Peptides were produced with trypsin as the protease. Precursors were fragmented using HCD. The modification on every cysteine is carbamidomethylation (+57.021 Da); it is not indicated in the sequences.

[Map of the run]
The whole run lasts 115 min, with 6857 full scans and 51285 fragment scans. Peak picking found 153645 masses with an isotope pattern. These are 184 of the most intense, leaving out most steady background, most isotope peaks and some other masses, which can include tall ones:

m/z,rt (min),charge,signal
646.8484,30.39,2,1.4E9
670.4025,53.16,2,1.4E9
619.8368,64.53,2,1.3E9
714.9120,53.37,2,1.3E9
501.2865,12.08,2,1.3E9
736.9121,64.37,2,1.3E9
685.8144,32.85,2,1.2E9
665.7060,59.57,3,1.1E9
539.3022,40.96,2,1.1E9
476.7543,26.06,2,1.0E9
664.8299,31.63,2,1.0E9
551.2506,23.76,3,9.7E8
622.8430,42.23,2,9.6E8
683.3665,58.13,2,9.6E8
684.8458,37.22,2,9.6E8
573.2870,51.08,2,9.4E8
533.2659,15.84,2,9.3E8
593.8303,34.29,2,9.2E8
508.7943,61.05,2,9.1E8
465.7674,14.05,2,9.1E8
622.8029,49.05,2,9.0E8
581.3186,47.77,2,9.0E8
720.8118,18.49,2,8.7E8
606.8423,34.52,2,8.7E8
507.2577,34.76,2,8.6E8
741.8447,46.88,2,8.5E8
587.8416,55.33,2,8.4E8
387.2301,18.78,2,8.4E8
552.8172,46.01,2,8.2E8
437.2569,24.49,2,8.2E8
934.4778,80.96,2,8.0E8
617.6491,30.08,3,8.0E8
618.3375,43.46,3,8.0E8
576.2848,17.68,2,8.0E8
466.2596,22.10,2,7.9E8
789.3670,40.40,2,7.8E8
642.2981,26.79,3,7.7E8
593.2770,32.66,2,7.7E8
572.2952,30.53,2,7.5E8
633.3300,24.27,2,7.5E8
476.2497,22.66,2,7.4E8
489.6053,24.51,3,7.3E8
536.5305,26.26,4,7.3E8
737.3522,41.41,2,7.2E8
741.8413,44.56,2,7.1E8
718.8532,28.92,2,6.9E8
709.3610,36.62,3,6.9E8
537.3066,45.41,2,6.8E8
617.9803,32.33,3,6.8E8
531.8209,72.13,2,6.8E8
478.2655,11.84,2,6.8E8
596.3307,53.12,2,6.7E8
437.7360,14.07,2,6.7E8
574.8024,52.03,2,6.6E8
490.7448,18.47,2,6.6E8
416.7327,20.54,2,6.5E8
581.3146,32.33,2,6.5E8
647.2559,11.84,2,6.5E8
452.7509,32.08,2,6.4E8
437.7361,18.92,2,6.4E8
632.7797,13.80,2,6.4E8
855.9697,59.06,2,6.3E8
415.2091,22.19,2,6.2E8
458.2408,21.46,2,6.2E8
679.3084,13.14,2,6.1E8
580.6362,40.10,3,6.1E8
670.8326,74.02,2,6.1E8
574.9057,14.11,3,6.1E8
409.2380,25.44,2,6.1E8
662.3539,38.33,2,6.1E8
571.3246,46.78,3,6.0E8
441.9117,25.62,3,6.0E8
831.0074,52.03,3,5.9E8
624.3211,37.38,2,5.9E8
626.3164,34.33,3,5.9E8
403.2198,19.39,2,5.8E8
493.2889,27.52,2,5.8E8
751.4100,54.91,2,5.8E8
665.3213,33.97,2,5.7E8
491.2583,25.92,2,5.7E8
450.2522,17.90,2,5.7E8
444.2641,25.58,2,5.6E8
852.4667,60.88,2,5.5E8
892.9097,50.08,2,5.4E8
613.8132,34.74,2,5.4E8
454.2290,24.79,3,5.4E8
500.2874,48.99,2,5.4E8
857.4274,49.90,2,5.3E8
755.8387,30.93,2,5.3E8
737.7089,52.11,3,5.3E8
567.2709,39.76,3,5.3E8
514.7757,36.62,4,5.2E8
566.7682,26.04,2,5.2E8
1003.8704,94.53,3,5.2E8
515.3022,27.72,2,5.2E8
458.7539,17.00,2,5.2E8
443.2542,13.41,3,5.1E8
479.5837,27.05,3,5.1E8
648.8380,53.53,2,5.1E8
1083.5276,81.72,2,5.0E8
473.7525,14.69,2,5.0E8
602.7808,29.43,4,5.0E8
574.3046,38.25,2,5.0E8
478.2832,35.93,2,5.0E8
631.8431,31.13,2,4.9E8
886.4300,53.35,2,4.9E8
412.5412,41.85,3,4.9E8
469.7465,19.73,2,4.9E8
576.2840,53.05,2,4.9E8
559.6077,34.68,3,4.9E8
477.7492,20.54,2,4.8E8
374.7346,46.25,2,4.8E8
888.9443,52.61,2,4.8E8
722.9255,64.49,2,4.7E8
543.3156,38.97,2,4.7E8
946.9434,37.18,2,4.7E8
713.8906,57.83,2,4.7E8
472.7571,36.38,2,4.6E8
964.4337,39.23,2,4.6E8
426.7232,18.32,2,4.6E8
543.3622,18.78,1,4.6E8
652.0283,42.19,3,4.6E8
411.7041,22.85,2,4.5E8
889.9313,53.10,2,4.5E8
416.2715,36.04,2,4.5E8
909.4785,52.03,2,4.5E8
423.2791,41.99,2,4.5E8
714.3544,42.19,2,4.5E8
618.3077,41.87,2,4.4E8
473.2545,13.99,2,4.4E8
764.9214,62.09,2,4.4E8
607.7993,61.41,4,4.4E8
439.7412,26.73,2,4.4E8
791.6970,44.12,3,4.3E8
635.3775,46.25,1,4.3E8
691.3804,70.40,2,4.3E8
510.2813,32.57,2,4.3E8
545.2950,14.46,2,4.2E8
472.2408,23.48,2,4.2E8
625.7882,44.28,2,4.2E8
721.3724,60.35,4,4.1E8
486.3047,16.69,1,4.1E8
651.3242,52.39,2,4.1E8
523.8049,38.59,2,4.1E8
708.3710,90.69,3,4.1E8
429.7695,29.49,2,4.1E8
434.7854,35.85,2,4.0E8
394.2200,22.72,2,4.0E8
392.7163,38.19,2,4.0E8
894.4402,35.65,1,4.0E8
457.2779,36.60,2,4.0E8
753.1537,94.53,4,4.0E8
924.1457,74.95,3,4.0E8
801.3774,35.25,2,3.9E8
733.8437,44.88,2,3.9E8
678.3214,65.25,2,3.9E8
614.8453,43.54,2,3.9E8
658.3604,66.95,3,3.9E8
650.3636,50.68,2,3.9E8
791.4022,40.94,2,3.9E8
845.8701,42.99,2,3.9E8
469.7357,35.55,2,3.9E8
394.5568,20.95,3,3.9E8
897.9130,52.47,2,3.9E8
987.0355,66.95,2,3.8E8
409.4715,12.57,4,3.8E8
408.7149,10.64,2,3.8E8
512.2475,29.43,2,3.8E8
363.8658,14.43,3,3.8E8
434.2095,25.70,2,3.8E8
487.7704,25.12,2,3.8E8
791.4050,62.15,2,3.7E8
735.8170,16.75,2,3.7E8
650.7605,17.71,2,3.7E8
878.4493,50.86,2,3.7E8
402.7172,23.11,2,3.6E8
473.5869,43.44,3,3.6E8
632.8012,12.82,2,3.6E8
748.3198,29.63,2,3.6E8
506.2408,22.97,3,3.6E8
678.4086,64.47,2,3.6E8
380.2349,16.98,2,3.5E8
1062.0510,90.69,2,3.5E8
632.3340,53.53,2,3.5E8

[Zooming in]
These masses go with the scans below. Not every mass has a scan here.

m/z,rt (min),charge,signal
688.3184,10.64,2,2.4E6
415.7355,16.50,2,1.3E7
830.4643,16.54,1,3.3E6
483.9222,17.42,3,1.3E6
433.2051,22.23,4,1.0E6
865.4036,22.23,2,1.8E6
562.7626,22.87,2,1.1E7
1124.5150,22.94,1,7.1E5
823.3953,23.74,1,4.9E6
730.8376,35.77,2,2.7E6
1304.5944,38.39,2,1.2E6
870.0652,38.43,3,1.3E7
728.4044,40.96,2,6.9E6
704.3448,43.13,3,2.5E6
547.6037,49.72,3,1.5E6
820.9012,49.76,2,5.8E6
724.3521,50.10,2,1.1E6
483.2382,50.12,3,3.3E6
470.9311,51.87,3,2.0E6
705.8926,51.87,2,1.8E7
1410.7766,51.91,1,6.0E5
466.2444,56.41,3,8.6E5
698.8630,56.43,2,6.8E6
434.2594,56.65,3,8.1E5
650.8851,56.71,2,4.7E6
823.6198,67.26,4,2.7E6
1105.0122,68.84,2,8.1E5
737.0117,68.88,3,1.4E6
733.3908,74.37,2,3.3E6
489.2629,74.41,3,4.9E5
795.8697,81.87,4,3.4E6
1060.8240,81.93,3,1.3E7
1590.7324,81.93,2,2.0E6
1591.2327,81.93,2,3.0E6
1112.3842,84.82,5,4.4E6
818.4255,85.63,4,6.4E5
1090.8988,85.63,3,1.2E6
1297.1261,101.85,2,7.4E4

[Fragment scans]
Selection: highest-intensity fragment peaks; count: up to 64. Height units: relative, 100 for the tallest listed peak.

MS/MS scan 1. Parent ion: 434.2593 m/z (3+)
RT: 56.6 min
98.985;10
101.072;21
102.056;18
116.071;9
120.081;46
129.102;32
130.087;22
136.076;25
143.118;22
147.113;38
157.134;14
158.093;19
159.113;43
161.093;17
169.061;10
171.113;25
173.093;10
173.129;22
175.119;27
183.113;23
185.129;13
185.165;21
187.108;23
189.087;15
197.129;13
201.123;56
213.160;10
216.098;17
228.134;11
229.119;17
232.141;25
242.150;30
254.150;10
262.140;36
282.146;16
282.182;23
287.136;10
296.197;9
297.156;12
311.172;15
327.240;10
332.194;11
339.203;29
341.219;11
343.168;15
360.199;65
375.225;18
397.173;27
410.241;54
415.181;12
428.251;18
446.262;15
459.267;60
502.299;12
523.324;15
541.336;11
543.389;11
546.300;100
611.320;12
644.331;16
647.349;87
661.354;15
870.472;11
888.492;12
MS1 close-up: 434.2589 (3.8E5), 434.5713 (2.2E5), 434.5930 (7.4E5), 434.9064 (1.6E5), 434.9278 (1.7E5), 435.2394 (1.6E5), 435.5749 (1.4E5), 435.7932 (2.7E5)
Peptide matches:
* LSVLGAITSVQGR 0.99
Matched peaks: 101.072 -> immonium Q, 158.093 -> y1-NH3, 173.129 -> a2, 175.119 -> y1, 183.113 -> b2-H2O, 201.123 -> b2, 232.141 -> y2, 242.150 -> internal-LGA, 282.182 -> b3-H2O, 341.219 -> internal-VLGA, 360.199 -> y3, 428.251 -> prec-H2O+++, 459.267 -> y4, 523.324 -> b6-H2O, 541.336 -> b6, 546.300 -> y5, 647.349 -> y6, 888.492 -> y9

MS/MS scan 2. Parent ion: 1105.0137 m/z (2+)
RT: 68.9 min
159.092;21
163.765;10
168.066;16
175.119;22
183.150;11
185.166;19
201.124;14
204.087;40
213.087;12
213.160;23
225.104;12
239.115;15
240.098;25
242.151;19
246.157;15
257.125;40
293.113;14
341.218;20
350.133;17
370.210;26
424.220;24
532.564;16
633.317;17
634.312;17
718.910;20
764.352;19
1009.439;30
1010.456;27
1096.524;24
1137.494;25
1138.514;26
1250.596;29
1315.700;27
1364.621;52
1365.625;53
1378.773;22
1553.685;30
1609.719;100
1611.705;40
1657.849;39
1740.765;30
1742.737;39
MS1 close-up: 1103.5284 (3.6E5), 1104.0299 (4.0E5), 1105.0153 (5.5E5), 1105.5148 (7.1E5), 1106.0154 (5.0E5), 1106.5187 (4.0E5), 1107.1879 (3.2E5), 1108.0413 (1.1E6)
Peptide matches:
* VLQQMGGMGGLQNMMQQMAR 0.99
Matched peaks: 175.119 -> y1, 185.166 -> a2, 213.160 -> b2, 246.157 -> y2, 341.218 -> b3, 370.210 -> internal-LQQ, 633.317 -> y5, 764.352 -> y6, 1009.439 -> y8, 1137.494 -> y9, 1250.596 -> y10, 1364.621 -> y12, 1365.625 -> y12 isotope, 1609.719 -> y15, 1740.765 -> y16

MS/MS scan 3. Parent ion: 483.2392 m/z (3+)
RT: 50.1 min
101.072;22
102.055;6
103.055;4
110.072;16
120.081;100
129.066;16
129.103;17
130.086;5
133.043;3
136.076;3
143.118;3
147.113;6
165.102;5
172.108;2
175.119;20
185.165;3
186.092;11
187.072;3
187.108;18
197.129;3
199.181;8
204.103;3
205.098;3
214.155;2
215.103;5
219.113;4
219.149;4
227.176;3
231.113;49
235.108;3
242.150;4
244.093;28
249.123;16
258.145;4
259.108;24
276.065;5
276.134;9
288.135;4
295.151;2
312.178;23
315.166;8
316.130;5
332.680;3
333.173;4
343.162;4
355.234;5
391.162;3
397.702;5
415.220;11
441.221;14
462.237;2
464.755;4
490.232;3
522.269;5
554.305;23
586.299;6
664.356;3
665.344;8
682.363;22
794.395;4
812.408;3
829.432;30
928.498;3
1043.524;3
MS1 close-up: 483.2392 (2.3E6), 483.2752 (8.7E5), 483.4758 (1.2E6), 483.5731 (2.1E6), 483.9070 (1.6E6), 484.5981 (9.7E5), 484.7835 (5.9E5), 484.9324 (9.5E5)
Peptide matches:
* EFGADVFQLEHR 0.99
Matched peaks: 101.072 -> immonium Q, 102.055 -> a1, 110.072 -> immonium H, 120.081 -> immonium F, 129.066 -> internal-GA, 175.119 -> y1, 187.072 -> internal-AD, 187.108 -> internal-DV-CO, 205.098 -> internal-FG, 214.155 -> internal-QL-CO, 215.103 -> internal-DV, 242.150 -> internal-QL, 244.093 -> internal-GAD, 249.123 -> a2, 259.108 -> b2-H2O, 276.134 -> internal-FQ, 295.151 -> y2-NH3, 312.178 -> y2, 316.130 -> b3-H2O, 332.680 -> y5-H2O++, 333.173 -> y5-NH3++, 343.162 -> internal-GADV, 391.162 -> internal-FGAD, 415.220 -> y6++, 441.221 -> y3, 464.755 -> y7++, 490.232 -> internal-DVFQ, 522.269 -> y8++, 554.305 -> y4, 586.299 -> y10++, 664.356 -> y5-H2O, 665.344 -> y5-NH3, 682.363 -> y5, 812.408 -> y6-NH3, 829.432 -> y6, 928.498 -> y7, 1043.524 -> y8

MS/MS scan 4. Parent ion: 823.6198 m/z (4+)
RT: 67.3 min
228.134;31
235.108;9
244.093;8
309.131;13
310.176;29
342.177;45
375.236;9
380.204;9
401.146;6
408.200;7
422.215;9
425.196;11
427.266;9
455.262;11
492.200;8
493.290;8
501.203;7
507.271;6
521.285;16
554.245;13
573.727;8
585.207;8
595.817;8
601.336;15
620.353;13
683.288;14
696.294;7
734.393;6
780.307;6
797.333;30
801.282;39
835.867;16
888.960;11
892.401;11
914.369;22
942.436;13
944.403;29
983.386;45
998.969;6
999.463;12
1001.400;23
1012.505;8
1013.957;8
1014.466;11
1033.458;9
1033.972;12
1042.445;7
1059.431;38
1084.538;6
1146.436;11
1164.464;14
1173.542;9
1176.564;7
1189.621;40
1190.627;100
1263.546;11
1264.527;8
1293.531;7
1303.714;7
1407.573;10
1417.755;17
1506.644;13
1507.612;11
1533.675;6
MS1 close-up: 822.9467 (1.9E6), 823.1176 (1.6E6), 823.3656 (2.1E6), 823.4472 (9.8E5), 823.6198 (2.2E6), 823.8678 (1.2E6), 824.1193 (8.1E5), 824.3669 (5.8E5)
Peptide matches:
* DATHCTDISYVVGNHIVNSFDFNEEDYK as its M+2 isotope 0.99
Matched peaks: 235.108 -> internal-SF, 244.093 -> internal-NE, 309.131 -> internal-GNH, 310.176 -> y2, 401.146 -> b7++, 408.200 -> internal-VGNH, 422.215 -> internal-GNHI, 492.200 -> b9-H2O++, 501.203 -> b9++, 554.245 -> y4, 573.727 -> b10-H2O++, 585.207 -> b5, 683.288 -> y5, 780.307 -> y6-NH3, 797.333 -> y6, 801.282 -> b7, 835.867 -> b15++, 892.401 -> b16++, 914.369 -> b8, 944.403 -> y7, 983.386 -> b9-H2O, 998.969 -> b18++, 999.463 -> b18++ isotope, 1001.400 -> b9, 1013.957 -> y17++, 1014.466 -> y17++ isotope, 1033.972 -> b19-NH3++, 1059.431 -> y8, 1164.464 -> b10, 1173.542 -> b21++, 1263.546 -> b11, 1293.531 -> y10, 1407.573 -> y11, 1506.644 -> y12, 1533.675 -> b14

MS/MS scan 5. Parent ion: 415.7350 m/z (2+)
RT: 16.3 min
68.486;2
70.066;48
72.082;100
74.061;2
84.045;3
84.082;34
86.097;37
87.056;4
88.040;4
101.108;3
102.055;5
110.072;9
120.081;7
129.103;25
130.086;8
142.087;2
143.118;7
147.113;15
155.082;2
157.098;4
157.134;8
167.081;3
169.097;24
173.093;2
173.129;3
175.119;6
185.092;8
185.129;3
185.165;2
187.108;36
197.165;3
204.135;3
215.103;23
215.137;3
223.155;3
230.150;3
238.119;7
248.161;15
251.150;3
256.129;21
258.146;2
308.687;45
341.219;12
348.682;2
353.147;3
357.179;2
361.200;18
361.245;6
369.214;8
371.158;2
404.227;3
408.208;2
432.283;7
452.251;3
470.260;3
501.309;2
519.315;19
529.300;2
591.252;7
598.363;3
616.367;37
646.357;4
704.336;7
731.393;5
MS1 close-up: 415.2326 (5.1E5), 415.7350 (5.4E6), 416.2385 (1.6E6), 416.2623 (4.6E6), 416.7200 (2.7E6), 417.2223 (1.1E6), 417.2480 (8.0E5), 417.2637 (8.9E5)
Peptide matches:
* VDPSAITK 0.99
Matched peaks: 70.066 -> immonium P, 72.082 -> immonium V, 74.061 -> immonium T, 84.082 -> immonium K-NH3, 86.097 -> immonium L/I, 88.040 -> immonium D, 101.108 -> immonium K, 129.103 -> y1-H2O, 130.086 -> y1-NH3, 147.113 -> y1, 157.098 -> internal-PS-CO, 157.134 -> internal-AI-CO, 167.081 -> internal-PS-H2O, 185.092 -> internal-PS, 185.129 -> internal-AI, 187.108 -> a2, 215.103 -> b2, 230.150 -> y2-H2O, 238.119 -> internal-PSA-H2O, 248.161 -> y2, 256.129 -> internal-PSA, 308.687 -> y6++, 361.245 -> y3, 369.214 -> internal-PSAI, 371.158 -> internal-DPSA, 432.283 -> y4, 470.260 -> internal-PSAIT, 501.309 -> y5-H2O, 519.315 -> y5, 616.367 -> y6, 731.393 -> y7

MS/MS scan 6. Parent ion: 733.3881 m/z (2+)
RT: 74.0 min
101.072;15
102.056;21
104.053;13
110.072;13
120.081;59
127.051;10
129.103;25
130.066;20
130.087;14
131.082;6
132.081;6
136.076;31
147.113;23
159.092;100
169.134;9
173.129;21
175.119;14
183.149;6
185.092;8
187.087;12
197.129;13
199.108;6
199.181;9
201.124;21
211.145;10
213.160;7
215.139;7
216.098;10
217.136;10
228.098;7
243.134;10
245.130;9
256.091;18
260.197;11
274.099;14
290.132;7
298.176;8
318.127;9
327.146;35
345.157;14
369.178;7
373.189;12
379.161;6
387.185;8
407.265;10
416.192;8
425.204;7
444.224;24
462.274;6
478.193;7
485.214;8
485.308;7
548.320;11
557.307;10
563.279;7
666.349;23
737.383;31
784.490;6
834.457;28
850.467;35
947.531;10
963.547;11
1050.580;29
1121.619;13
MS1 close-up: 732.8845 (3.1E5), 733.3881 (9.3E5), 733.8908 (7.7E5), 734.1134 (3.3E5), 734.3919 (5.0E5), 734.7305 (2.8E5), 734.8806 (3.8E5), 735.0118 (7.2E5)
Peptide matches:
* ASWASILAGSDFIK 0.99
Matched peaks: 120.081 -> immonium F, 129.103 -> y1-H2O, 130.087 -> y1-NH3, 131.082 -> a2, 147.113 -> y1, 159.092 -> immonium W, 173.129 -> internal-SI-CO, 201.124 -> internal-SI, 216.098 -> internal-AGS, 260.197 -> y2, 327.146 -> b3-H2O, 345.157 -> b3, 407.265 -> y3, 416.192 -> b4, 485.214 -> b5-H2O, 666.349 -> y6, 737.383 -> y7, 850.467 -> y8, 963.547 -> y9, 1050.580 -> y10, 1121.619 -> y11

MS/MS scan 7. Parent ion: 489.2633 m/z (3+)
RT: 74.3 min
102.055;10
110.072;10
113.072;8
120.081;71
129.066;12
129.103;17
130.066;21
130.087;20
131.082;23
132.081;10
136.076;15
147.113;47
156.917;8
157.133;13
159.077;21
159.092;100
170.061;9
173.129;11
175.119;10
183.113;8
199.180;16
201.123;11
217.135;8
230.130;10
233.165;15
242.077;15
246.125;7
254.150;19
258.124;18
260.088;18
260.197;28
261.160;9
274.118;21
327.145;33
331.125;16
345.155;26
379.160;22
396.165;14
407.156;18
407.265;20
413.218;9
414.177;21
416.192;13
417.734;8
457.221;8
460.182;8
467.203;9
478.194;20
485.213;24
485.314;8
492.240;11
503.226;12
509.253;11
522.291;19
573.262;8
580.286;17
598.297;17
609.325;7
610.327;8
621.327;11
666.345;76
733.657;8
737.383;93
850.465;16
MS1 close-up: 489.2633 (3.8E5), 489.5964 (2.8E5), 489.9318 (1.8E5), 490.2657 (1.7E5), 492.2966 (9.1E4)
The same neutral mass as scan 6, in a different charge state and at about the same time. Recurring here: that scan's b3, b4, y1, y2, y3, y6, y7 and y8.
Peptide matches:
* ASWASILAGSDFIK 0.99
Matched peaks: 120.081 -> immonium F, 129.066 -> internal-AG, 129.103 -> y1-H2O, 130.087 -> y1-NH3, 131.082 -> a2, 147.113 -> y1, 159.077 -> b2, 159.092 -> immonium W, 173.129 -> internal-SI-CO, 183.113 -> internal-SI-H2O, 201.123 -> internal-SI, 230.130 -> internal-WA-CO, 233.165 -> internal-FI-CO, 242.077 -> internal-GSD-H2O, 246.125 -> internal-SW-CO, 258.124 -> internal-WA, 260.088 -> internal-GSD, 260.197 -> y2, 261.160 -> internal-FI, 274.118 -> internal-SW, 327.145 -> b3-H2O, 331.125 -> internal-AGSD, 345.155 -> b3, 407.156 -> internal-GSDF, 407.265 -> y3, 416.192 -> b4, 485.213 -> b5-H2O, 503.226 -> b5, 522.291 -> y4, 598.297 -> b6-H2O, 609.325 -> y5, 666.345 -> y6, 737.383 -> y7, 850.465 -> y8

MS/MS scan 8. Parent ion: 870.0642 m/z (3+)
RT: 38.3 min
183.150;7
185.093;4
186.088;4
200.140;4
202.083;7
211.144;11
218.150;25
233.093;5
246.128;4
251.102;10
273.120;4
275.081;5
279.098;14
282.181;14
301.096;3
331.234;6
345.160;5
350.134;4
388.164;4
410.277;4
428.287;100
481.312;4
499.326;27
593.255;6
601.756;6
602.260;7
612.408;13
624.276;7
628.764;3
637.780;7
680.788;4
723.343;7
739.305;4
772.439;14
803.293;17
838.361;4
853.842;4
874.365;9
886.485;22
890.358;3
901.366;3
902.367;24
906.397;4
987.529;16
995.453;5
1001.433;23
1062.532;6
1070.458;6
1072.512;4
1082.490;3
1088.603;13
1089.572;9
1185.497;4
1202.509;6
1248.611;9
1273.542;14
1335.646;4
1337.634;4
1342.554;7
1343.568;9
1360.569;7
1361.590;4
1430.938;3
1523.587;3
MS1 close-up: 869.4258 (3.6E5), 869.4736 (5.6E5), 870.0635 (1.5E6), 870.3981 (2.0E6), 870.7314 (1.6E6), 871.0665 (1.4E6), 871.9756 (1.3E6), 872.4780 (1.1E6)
Peptide matches:
* YDASNDHVVSNASCTTNCLAPLAK 0.99
Matched peaks: 183.150 -> internal-PL-CO, 186.088 -> internal-NA, 200.140 -> y2-H2O, 202.083 -> internal-SN, 211.144 -> internal-PL, 218.150 -> y2, 251.102 -> a2, 273.120 -> internal-ASN, 275.081 -> internal-NC, 279.098 -> b2, 282.181 -> internal-LAP, 331.234 -> y3, 345.160 -> internal-CLA, 350.134 -> b3, 388.164 -> internal-NCL, 410.277 -> y4-H2O, 428.287 -> y4, 499.326 -> y5, 601.756 -> b11++, 602.260 -> b11++ isotope, 612.408 -> y6, 628.764 -> b12-NH3++, 680.788 -> b13++, 772.439 -> y7, 803.293 -> b7, 874.365 -> a8, 886.485 -> y8, 902.367 -> b8, 987.529 -> y9, 1001.433 -> b9, 1070.458 -> b10-H2O, 1202.509 -> b11, 1248.611 -> y11, 1273.542 -> b12, 1335.646 -> y12, 1342.554 -> b13-H2O, 1343.568 -> b13-H2O isotope, 1360.569 -> b13

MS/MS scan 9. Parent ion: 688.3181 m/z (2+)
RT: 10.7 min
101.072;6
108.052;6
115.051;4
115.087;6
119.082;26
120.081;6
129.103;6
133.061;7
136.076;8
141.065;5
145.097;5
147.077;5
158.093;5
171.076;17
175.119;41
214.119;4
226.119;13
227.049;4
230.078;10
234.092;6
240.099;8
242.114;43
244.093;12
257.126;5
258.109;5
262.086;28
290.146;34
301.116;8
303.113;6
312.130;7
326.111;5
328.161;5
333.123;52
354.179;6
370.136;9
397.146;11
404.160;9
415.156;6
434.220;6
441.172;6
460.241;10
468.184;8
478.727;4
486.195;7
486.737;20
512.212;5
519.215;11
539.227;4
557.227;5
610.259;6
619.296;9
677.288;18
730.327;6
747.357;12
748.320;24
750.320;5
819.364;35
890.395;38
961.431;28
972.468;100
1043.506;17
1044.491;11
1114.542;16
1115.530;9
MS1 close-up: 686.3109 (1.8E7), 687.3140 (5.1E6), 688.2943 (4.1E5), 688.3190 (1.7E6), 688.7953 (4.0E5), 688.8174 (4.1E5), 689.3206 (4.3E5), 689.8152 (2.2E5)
Peptide matches:
* TCAAPQQGQMQR 0.99
Matched peaks: 101.072 -> immonium Q, 158.093 -> y1-NH3, 175.119 -> y1, 234.092 -> a2, 262.086 -> b2, 303.113 -> internal-CAA, 333.123 -> b3, 354.179 -> internal-PQQ, 404.160 -> b4, 434.220 -> y3, 486.737 -> y8++, 619.296 -> y5, 730.327 -> y6-NH3, 747.357 -> y6, 972.468 -> y8, 1043.506 -> y9, 1114.542 -> y10

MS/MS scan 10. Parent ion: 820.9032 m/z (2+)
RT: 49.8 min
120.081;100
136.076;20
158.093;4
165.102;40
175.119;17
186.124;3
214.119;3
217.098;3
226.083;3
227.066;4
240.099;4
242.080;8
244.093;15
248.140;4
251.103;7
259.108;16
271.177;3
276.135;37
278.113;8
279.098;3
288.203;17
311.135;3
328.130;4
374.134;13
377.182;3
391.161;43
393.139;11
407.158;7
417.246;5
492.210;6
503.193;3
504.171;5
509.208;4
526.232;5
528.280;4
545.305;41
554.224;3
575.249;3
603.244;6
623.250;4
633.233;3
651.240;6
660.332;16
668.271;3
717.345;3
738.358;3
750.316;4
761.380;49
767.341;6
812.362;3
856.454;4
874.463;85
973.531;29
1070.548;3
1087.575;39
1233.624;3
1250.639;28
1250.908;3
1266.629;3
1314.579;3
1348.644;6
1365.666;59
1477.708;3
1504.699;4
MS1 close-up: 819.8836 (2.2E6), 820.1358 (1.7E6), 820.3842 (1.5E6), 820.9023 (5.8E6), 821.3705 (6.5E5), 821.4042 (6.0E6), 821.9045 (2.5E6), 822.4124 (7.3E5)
Peptide matches:
* FQDYNVLTDQELR 0.99
Matched peaks: 120.081 -> immonium F, 136.076 -> immonium Y, 158.093 -> y1-NH3, 175.119 -> y1, 186.124 -> internal-NV-CO, 214.119 -> internal-NV, 244.093 -> internal-QD, 248.140 -> a2, 251.103 -> internal-DY-CO, 259.108 -> b2-NH3, 271.177 -> y2-NH3, 276.135 -> b2, 278.113 -> internal-YN, 279.098 -> internal-DY, 288.203 -> y2, 374.134 -> b3-NH3, 377.182 -> internal-YNV, 391.161 -> b3, 393.139 -> internal-DYN, 407.158 -> internal-QDY, 417.246 -> y3, 492.210 -> internal-DYNV, 526.232 -> a4, 528.280 -> y4-NH3, 545.305 -> y4, 554.224 -> b4, 651.240 -> b5-NH3, 660.332 -> y5, 668.271 -> b5, 738.358 -> y12-H2O++, 750.316 -> b6-NH3, 761.380 -> y6, 767.341 -> b6, 856.454 -> y7-H2O, 874.463 -> y7, 973.531 -> y8, 1070.548 -> y9-NH3, 1087.575 -> y9, 1233.624 -> y10-NH3, 1250.639 -> y10, 1348.644 -> y11-NH3, 1365.666 -> y11

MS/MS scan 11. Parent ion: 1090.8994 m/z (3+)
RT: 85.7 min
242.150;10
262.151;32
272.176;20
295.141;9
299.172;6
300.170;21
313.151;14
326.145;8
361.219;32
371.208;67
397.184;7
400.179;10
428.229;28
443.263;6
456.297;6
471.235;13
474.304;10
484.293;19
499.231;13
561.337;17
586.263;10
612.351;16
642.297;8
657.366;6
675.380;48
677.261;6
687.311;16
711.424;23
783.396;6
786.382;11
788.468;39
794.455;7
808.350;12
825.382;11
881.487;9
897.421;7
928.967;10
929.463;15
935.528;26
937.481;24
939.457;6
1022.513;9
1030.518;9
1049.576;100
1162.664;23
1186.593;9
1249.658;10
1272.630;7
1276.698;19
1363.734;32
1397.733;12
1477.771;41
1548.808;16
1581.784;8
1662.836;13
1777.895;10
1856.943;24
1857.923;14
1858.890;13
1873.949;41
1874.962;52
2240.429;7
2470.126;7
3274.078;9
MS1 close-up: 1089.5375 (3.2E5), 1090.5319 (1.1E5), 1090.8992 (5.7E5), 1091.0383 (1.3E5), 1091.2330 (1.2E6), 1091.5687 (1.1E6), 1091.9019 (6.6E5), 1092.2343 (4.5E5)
Peptide matches:
* AIWIQVTSPTNWPNNANSNINFINSIVSR 0.99
Matched peaks: 242.150 -> internal-IQ, 262.151 -> y2, 272.176 -> internal-IW-CO, 295.141 -> internal-PTN-H2O, 300.170 -> internal-IW, 313.151 -> internal-PTN, 326.145 -> internal-PNN, 361.219 -> y3, 371.208 -> b3, 397.184 -> internal-PNNA, 428.229 -> internal-WIQ, 456.297 -> y4-H2O, 474.304 -> y4, 484.293 -> b4, 499.231 -> internal-PTNW, 561.337 -> y5, 612.351 -> b5, 657.366 -> y6-H2O, 675.380 -> y6, 711.424 -> b6, 788.468 -> y7, 794.455 -> b7-H2O, 881.487 -> b8-H2O, 928.967 -> y17-NH3++, 929.463 -> y17-NH3++ isotope, 935.528 -> y8, 937.481 -> y17++, 1030.518 -> y18++, 1049.576 -> y9, 1162.664 -> y10, 1186.593 -> y21++, 1276.698 -> y11, 1363.734 -> y12, 1397.733 -> b12, 1477.771 -> y13, 1548.808 -> y14, 1662.836 -> y15, 1856.943 -> y17-NH3, 1873.949 -> y17, 1874.962 -> y17 isotope

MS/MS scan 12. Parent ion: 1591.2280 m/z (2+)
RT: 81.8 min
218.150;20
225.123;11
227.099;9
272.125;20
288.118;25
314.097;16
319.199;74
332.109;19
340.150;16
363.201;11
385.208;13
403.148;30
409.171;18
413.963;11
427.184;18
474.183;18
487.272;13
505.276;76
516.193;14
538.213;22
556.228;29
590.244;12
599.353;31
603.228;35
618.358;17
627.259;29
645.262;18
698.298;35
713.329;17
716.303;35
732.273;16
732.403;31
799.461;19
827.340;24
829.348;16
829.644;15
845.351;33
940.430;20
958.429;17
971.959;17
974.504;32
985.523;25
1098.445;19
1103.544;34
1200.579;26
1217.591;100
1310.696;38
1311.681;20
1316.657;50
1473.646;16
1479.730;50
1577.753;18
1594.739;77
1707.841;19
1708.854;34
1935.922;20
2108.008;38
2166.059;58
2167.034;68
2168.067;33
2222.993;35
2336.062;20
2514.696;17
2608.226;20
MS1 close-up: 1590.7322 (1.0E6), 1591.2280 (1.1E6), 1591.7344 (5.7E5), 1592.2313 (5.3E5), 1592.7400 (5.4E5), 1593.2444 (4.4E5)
Peptide matches:
* EIDSEAAELDGDDLIDYVNENQNLWTAK as its M+1 isotope 0.99
Matched peaks: 218.150 -> y2, 225.123 -> b2-H2O, 272.125 -> internal-EAA, 288.118 -> internal-SEA, 314.097 -> internal-DSE-H2O, 319.199 -> y3, 332.109 -> internal-DSE, 340.150 -> b3-H2O, 385.208 -> internal-AAEL, 403.148 -> internal-DSEA, 427.184 -> b4-H2O, 487.272 -> y4-H2O, 505.276 -> y4, 556.228 -> b5-H2O, 618.358 -> y5, 627.259 -> b6-H2O, 645.262 -> b6, 698.298 -> b7-H2O, 716.303 -> b7, 732.403 -> y6, 827.340 -> b8-H2O, 845.351 -> b8, 940.430 -> b9-H2O, 958.429 -> b9, 974.504 -> y8, 1103.544 -> y9, 1200.579 -> y10-NH3, 1217.591 -> y10, 1316.657 -> y11, 1473.646 -> b14, 1479.730 -> y12, 1577.753 -> y13-NH3, 1594.739 -> y13, 1707.841 -> y14, 1708.854 -> y14 isotope, 1935.922 -> y16, 2108.008 -> y18, 2222.993 -> y19, 2336.062 -> y20

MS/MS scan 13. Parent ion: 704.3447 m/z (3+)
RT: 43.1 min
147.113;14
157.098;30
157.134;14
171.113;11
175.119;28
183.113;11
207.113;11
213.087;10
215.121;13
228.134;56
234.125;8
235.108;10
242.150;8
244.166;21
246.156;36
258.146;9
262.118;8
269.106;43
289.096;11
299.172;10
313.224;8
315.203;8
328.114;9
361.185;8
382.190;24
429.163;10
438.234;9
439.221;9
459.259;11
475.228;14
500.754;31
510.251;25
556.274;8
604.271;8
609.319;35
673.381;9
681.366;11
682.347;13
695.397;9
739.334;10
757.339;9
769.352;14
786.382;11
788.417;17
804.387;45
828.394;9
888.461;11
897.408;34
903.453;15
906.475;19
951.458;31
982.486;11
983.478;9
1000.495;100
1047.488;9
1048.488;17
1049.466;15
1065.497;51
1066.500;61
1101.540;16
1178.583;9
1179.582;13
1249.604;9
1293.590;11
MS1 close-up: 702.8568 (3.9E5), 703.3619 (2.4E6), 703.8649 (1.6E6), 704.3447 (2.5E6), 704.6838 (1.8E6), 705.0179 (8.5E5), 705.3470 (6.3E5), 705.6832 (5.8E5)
Peptide matches:
* MHIQVCQLTPDDTINTPK 0.90
Matched peaks: 147.113 -> y1, 244.166 -> y2, 269.106 -> b2, 328.114 -> internal-PDD, 382.190 -> b3, 429.163 -> internal-TPDD, 459.259 -> y4, 500.754 -> y9++, 510.251 -> b4, 556.274 -> b9++, 609.319 -> b5, 673.381 -> y6, 769.352 -> b6, 788.417 -> y7, 897.408 -> b7, 903.453 -> y8, 982.486 -> y9-H2O, 983.478 -> y9-NH3, 1000.495 -> y9, 1101.540 -> y10
Probably co-isolated: GVAINFVTENDAR [z=2] - 157.098 -> b2, 175.119 -> y1, 228.134 -> b3, 246.156 -> y2, 361.185 -> y3, 475.228 -> y4, 604.271 -> y5, 804.387 -> y7, 951.458 -> y8, 1065.497 -> y9, 1178.583 -> y10

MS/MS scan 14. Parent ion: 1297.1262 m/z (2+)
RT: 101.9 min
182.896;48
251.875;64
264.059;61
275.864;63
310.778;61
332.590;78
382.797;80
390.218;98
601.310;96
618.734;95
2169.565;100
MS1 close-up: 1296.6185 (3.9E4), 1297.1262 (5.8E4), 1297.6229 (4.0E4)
Peptide matches:
* PESTNFTEEITQWVESLPNWGK as its M+1 isotope 0.55
Matched peaks: 390.218 -> y3, 601.310 -> y5

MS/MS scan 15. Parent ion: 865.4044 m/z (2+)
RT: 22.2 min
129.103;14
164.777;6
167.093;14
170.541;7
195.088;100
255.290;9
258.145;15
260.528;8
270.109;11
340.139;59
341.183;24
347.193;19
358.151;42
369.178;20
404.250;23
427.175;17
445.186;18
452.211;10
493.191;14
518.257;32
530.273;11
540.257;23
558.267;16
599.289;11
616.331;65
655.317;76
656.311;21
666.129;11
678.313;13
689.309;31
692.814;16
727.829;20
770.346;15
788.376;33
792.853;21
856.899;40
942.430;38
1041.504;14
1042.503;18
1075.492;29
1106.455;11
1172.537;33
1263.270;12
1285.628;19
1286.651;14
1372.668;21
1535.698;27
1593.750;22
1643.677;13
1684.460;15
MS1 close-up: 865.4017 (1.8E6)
Peptide matches:
* HGYSLMVTADHGNAEK 0.99
Matched peaks: 129.103 -> y1-H2O, 167.093 -> a2, 195.088 -> b2, 258.145 -> y2-H2O, 340.139 -> b3-H2O, 347.193 -> y3, 358.151 -> b3, 427.175 -> b4-H2O, 445.186 -> b4, 518.257 -> y5, 530.273 -> a5, 540.257 -> b5-H2O, 558.267 -> b5, 655.317 -> y6, 678.313 -> y13-NH3++, 689.309 -> b6, 727.829 -> b14++, 770.346 -> y7, 788.376 -> b7, 856.899 -> prec-NH3++, 942.430 -> y9, 1041.504 -> y10, 1042.503 -> y10 isotope, 1075.492 -> b10, 1172.537 -> y11, 1285.628 -> y12, 1372.668 -> y13

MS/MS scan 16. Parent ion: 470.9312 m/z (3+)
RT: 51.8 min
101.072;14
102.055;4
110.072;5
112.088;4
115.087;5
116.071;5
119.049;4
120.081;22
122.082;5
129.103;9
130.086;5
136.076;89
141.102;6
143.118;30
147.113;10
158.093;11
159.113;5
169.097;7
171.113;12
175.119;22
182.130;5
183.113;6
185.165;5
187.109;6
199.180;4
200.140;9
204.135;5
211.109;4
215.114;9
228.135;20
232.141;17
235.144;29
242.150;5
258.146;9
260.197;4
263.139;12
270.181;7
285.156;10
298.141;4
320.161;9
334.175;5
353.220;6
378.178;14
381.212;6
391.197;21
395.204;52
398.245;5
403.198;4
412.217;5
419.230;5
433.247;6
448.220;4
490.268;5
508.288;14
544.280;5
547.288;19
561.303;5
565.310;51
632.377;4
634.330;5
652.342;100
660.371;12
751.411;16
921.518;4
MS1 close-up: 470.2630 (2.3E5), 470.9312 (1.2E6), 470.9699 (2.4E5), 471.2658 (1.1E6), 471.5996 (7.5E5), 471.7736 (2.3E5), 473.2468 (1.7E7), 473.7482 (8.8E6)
Peptide matches:
* YVQVGIVSGLYGR 0.99
Matched peaks: 101.072 -> immonium Q, 112.088 -> immonium R-NH3, 136.076 -> immonium Y, 143.118 -> internal-GI-CO, 158.093 -> y1-NH3, 159.113 -> internal-VS-CO, 169.097 -> internal-VS-H2O, 171.113 -> internal-GI, 175.119 -> y1, 187.109 -> internal-VS, 200.140 -> internal-VQ-CO, 215.114 -> y2-NH3, 228.135 -> internal-VQ, 232.141 -> y2, 235.144 -> a2, 258.146 -> internal-SGL, 263.139 -> b2, 270.181 -> internal-VGI, 285.156 -> internal-QVG, 334.175 -> internal-GLY, 378.178 -> y3-NH3, 391.197 -> b3, 395.204 -> y3, 490.268 -> b4, 508.288 -> y4, 547.288 -> b5, 565.310 -> y5, 632.377 -> a6, 634.330 -> y6-H2O, 652.342 -> y6, 660.371 -> b6, 751.411 -> y7, 921.518 -> y9

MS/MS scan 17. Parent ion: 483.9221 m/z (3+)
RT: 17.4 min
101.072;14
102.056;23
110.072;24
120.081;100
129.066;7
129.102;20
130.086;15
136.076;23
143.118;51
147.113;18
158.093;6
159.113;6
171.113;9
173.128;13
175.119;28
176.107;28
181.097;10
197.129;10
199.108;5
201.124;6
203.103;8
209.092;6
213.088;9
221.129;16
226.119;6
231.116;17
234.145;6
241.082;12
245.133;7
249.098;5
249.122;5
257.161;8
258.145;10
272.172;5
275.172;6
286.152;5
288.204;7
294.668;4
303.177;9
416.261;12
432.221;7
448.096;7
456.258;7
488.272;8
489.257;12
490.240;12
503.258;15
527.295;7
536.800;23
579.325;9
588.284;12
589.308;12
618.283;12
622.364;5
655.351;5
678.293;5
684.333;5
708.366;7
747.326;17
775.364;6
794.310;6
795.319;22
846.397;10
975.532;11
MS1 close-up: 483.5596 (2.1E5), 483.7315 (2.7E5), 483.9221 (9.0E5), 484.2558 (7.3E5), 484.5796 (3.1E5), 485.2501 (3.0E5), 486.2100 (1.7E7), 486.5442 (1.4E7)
Peptide matches:
* FTEPPQQHPLQK 0.99
Matched peaks: 101.072 -> immonium Q, 102.056 -> immonium E, 110.072 -> immonium H, 120.081 -> immonium F, 129.102 -> y1-H2O, 130.086 -> y1-NH3, 147.113 -> y1, 221.129 -> a2, 231.116 -> b2-H2O, 249.122 -> b2, 257.161 -> y2-H2O, 258.145 -> y2-NH3, 275.172 -> y2, 303.177 -> y5-NH3++, 488.272 -> y8++, 536.800 -> y9++, 588.284 -> internal-PPQQH, 622.364 -> y5, 975.532 -> y8

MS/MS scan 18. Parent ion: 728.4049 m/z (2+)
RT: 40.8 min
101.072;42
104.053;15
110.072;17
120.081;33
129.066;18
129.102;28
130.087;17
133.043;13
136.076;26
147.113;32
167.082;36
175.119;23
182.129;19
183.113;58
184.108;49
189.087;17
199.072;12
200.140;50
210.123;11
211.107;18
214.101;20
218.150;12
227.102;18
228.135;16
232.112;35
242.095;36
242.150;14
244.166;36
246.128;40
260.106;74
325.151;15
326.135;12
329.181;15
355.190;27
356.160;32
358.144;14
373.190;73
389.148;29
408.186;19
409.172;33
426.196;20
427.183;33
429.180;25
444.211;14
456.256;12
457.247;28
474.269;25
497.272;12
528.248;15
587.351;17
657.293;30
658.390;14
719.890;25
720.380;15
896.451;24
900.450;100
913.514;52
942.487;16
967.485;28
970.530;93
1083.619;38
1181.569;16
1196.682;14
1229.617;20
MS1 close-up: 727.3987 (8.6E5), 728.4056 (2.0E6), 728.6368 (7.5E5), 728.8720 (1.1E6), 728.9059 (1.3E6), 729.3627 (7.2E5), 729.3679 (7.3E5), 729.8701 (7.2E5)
Peptide matches:
* QMLLGPSAAIQQAK 0.99
Matched peaks: 101.072 -> a1, 104.053 -> immonium M, 129.102 -> y1-H2O, 130.087 -> y1-NH3, 147.113 -> y1, 200.140 -> y2-H2O, 218.150 -> y2, 232.112 -> a2, 242.095 -> b2-H2O, 260.106 -> b2, 329.181 -> y3-NH3, 356.160 -> b3-NH3, 373.190 -> b3, 456.256 -> y4-H2O, 457.247 -> y4-NH3, 474.269 -> y4, 587.351 -> y5, 658.390 -> y6, 719.890 -> prec-NH3++, 913.514 -> y9, 970.530 -> y10, 1083.619 -> y11

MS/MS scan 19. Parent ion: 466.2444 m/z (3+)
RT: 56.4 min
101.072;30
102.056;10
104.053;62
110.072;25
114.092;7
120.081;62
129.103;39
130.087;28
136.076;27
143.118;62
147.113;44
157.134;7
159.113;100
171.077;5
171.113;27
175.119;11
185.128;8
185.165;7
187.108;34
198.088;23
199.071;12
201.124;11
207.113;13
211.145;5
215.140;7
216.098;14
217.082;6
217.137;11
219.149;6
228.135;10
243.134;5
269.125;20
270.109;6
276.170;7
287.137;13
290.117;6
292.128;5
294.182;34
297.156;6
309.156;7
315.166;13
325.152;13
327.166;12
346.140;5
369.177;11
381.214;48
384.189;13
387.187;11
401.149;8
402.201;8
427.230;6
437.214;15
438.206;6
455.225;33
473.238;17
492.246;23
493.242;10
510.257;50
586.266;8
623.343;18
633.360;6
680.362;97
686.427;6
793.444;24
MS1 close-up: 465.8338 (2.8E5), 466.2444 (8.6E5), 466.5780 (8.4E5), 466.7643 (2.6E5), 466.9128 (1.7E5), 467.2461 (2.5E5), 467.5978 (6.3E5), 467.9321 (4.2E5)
Peptide matches:
* SVQSAMLGIESFK 0.99
Matched peaks: 101.072 -> immonium Q, 102.056 -> immonium E, 104.053 -> immonium M, 120.081 -> immonium F, 129.103 -> y1-H2O, 130.087 -> y1-NH3, 143.118 -> internal-LG-CO, 147.113 -> y1, 159.113 -> a2, 171.113 -> internal-LG, 187.108 -> b2, 198.088 -> internal-QS-H2O, 199.071 -> internal-ES-H2O, 215.140 -> internal-IE-CO, 216.098 -> internal-QS, 217.082 -> internal-ES, 228.135 -> internal-VQ, 243.134 -> internal-IE, 269.125 -> internal-QSA-H2O, 276.170 -> y2-H2O, 287.137 -> internal-QSA, 290.117 -> internal-SAM, 294.182 -> y2, 297.156 -> b3-H2O, 315.166 -> b3, 381.214 -> y3, 384.189 -> b4-H2O, 387.187 -> internal-GIES, 402.201 -> b4, 455.225 -> b5-H2O, 473.238 -> b5, 492.246 -> y4-H2O, 510.257 -> y4, 586.266 -> b6-H2O, 623.343 -> y5, 680.362 -> y6, 793.444 -> y7

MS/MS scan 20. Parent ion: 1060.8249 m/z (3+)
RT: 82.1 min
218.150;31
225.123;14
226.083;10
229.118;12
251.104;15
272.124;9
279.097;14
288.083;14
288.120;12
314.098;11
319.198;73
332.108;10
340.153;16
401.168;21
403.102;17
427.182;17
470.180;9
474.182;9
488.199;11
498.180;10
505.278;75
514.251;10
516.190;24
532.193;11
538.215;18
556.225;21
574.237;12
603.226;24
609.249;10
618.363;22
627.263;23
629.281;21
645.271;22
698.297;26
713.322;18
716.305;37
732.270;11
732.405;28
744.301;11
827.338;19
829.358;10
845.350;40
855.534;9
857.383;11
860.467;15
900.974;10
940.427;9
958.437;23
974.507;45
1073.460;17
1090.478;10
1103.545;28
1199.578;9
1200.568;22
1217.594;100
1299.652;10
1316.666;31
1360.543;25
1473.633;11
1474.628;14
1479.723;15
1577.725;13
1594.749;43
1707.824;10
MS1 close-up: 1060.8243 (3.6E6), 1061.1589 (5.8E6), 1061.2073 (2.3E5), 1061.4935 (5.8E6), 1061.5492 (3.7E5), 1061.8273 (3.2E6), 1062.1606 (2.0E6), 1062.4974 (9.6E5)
Peptide matches:
* EIDSEAAELDGDDLIDYVNENQNLWTAK 0.99
Matched peaks: 218.150 -> y2, 225.123 -> b2-H2O, 229.118 -> internal-ID, 251.104 -> internal-DY-CO, 272.124 -> internal-EAA, 279.097 -> internal-DY, 288.083 -> internal-DGD, 288.120 -> internal-SEA, 314.098 -> internal-DSE-H2O, 319.198 -> y3, 332.108 -> internal-DSE, 340.153 -> b3-H2O, 401.168 -> internal-EAAE, 427.182 -> b4-H2O, 505.278 -> y4, 556.225 -> b5-H2O, 574.237 -> b5, 618.363 -> y5, 627.263 -> b6-H2O, 645.271 -> b6, 698.297 -> b7-H2O, 716.305 -> b7, 732.405 -> y6, 827.338 -> b8-H2O, 845.350 -> b8, 860.467 -> y7, 940.427 -> b9-H2O, 958.437 -> b9, 974.507 -> y8, 1073.460 -> b10, 1103.545 -> y9, 1199.578 -> y10-H2O, 1200.568 -> y10-NH3, 1217.594 -> y10, 1316.666 -> y11, 1360.543 -> b13, 1473.633 -> b14, 1474.628 -> b14 isotope, 1479.723 -> y12, 1577.725 -> y13-NH3, 1594.749 -> y13, 1707.824 -> y14

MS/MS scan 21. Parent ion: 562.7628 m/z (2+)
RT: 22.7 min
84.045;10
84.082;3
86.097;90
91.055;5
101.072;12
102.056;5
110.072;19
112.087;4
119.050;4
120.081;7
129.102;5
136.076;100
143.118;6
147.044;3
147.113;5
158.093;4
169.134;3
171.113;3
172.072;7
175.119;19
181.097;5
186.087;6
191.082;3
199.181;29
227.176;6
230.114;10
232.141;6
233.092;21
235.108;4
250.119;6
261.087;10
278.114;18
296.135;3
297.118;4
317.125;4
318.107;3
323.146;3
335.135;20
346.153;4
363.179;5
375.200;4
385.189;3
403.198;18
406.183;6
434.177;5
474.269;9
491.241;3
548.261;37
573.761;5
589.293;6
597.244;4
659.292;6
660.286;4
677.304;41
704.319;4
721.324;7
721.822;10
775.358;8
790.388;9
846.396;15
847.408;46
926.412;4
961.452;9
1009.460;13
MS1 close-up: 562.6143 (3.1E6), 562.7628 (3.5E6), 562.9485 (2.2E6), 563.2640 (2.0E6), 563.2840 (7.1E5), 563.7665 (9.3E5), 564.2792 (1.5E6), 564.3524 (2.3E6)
Peptide matches:
* YNGLEGQMGR 0.99
Matched peaks: 84.045 -> immonium E-H2O, 86.097 -> immonium L/I, 101.072 -> immonium Q, 102.056 -> immonium E, 112.087 -> immonium R-NH3, 136.076 -> immonium Y, 143.118 -> internal-GL-CO, 158.093 -> y1-NH3, 171.113 -> internal-GL, 172.072 -> internal-NG, 175.119 -> y1, 186.087 -> internal-GQ, 232.141 -> y2, 250.119 -> a2, 261.087 -> b2-NH3, 278.114 -> b2, 317.125 -> b3-H2O, 318.107 -> b3-NH3, 335.135 -> b3, 346.153 -> y3-NH3, 363.179 -> y3, 491.241 -> y4, 548.261 -> y5, 659.292 -> y6-H2O, 677.304 -> y6, 790.388 -> y7, 847.408 -> y8, 961.452 -> y9
Probably co-isolated: LIQGQHYAADDVAER [z=3] - 227.176 -> b2, 375.200 -> y3, 474.269 -> y4, 589.293 -> y5, 704.319 -> y6, 775.358 -> y7, 846.396 -> y8, 1009.460 -> y9

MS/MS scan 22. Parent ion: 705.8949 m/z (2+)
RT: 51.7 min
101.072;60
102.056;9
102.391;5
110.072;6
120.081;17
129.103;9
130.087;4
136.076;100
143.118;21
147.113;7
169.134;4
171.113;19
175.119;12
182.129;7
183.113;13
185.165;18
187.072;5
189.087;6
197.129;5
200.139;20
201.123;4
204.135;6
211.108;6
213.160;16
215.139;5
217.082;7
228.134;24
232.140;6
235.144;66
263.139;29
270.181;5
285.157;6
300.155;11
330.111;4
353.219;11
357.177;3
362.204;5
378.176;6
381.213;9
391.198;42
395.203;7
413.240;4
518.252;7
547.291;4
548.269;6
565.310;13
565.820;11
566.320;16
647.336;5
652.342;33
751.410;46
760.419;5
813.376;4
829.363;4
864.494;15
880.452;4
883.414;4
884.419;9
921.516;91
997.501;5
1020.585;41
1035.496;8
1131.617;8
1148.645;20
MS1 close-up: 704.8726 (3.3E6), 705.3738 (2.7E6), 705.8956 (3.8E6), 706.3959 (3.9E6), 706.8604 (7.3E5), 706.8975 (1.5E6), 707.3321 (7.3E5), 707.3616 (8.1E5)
The same neutral mass as scan 16, at another charge and at about the same time. Recurring here: that scan's b5, y1, y2, y3, y5, y6, y7 and y9.
Peptide matches:
* YVQVGIVSGLYGR 0.99
Matched peaks: 101.072 -> immonium Q, 136.076 -> immonium Y, 143.118 -> internal-GI-CO, 171.113 -> internal-GI, 175.119 -> y1, 185.165 -> internal-IV-CO, 200.139 -> internal-VQ-CO, 213.160 -> internal-IV, 228.134 -> internal-VQ, 232.140 -> y2, 235.144 -> a2, 263.139 -> b2, 270.181 -> internal-VGI, 285.157 -> internal-QVG, 378.176 -> y3-NH3, 391.198 -> b3, 395.203 -> y3, 547.291 -> b5, 565.310 -> y5, 565.820 -> y11-H2O++, 652.342 -> y6, 751.410 -> y7, 864.494 -> y8, 921.516 -> y9, 1020.585 -> y10, 1131.617 -> y11-NH3, 1148.645 -> y11

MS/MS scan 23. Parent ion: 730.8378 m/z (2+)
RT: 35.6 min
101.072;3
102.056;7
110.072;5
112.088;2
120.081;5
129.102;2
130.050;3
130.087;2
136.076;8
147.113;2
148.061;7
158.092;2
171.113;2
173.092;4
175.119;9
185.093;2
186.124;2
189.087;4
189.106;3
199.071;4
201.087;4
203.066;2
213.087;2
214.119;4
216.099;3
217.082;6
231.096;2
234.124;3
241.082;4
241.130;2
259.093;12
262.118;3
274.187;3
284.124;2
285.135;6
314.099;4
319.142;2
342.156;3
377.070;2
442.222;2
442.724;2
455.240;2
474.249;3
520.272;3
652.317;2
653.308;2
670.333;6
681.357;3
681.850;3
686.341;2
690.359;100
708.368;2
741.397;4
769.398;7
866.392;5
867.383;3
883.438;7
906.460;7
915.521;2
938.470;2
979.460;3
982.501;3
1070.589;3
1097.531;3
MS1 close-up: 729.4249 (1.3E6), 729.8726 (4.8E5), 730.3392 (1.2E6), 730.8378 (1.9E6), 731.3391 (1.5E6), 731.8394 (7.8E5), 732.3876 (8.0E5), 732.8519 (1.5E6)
Peptide matches:
* NFGYLGSSNSQMR 0.55
Matched peaks: 101.072 -> immonium Q, 112.088 -> immonium R-NH3, 120.081 -> immonium F, 136.076 -> immonium Y, 158.092 -> y1-NH3, 175.119 -> y1, 234.124 -> a2, 262.118 -> b2, 319.142 -> b3, 652.317 -> b6, 866.392 -> y8, 979.460 -> y9

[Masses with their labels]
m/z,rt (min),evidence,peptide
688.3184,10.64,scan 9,TCAAPQQGQMQR
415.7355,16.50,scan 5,VDPSAITK
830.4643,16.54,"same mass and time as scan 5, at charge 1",VDPSAITK
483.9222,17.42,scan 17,FTEPPQQHPLQK
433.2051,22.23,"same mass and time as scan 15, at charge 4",HGYSLMVTADHGNAEK
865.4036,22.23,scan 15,HGYSLMVTADHGNAEK
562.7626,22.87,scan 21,YNGLEGQMGR
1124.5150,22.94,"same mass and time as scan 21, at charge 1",YNGLEGQMGR
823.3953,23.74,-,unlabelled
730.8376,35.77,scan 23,NFGYLGSSNSQMR (uncertain)
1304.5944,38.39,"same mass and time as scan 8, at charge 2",YDASNDHVVSNASCTTNCLAPLAK
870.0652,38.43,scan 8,YDASNDHVVSNASCTTNCLAPLAK
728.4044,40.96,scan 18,QMLLGPSAAIQQAK
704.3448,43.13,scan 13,MHIQVCQLTPDDTINTPK
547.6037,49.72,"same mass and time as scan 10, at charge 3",FQDYNVLTDQELR
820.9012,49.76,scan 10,FQDYNVLTDQELR
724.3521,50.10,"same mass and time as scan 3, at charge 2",EFGADVFQLEHR
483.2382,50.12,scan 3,EFGADVFQLEHR
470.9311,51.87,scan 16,YVQVGIVSGLYGR
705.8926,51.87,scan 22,YVQVGIVSGLYGR
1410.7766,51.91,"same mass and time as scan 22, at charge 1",YVQVGIVSGLYGR
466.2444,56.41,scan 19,SVQSAMLGIESFK
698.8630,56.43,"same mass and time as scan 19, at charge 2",SVQSAMLGIESFK
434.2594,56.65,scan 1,LSVLGAITSVQGR
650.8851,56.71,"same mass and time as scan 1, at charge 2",LSVLGAITSVQGR
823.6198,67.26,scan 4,DATHCTDISYVVGNHIVNSFDFNEEDYK as its M+2 isotope
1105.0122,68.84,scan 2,VLQQMGGMGGLQNMMQQMAR
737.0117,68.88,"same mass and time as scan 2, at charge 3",VLQQMGGMGGLQNMMQQMAR
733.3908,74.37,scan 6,ASWASILAGSDFIK
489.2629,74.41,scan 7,ASWASILAGSDFIK
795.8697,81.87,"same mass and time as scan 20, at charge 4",EIDSEAAELDGDDLIDYVNENQNLWTAK
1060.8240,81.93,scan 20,EIDSEAAELDGDDLIDYVNENQNLWTAK
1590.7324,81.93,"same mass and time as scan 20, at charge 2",EIDSEAAELDGDDLIDYVNENQNLWTAK
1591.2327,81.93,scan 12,EIDSEAAELDGDDLIDYVNENQNLWTAK as its M+1 isotope
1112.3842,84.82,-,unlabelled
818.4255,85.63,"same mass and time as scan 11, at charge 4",AIWIQVTSPTNWPNNANSNINFINSIVSR
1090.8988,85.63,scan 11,AIWIQVTSPTNWPNNANSNINFINSIVSR
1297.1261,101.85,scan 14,PESTNFTEEITQWVESLPNWGK as its M+1 isotope (uncertain)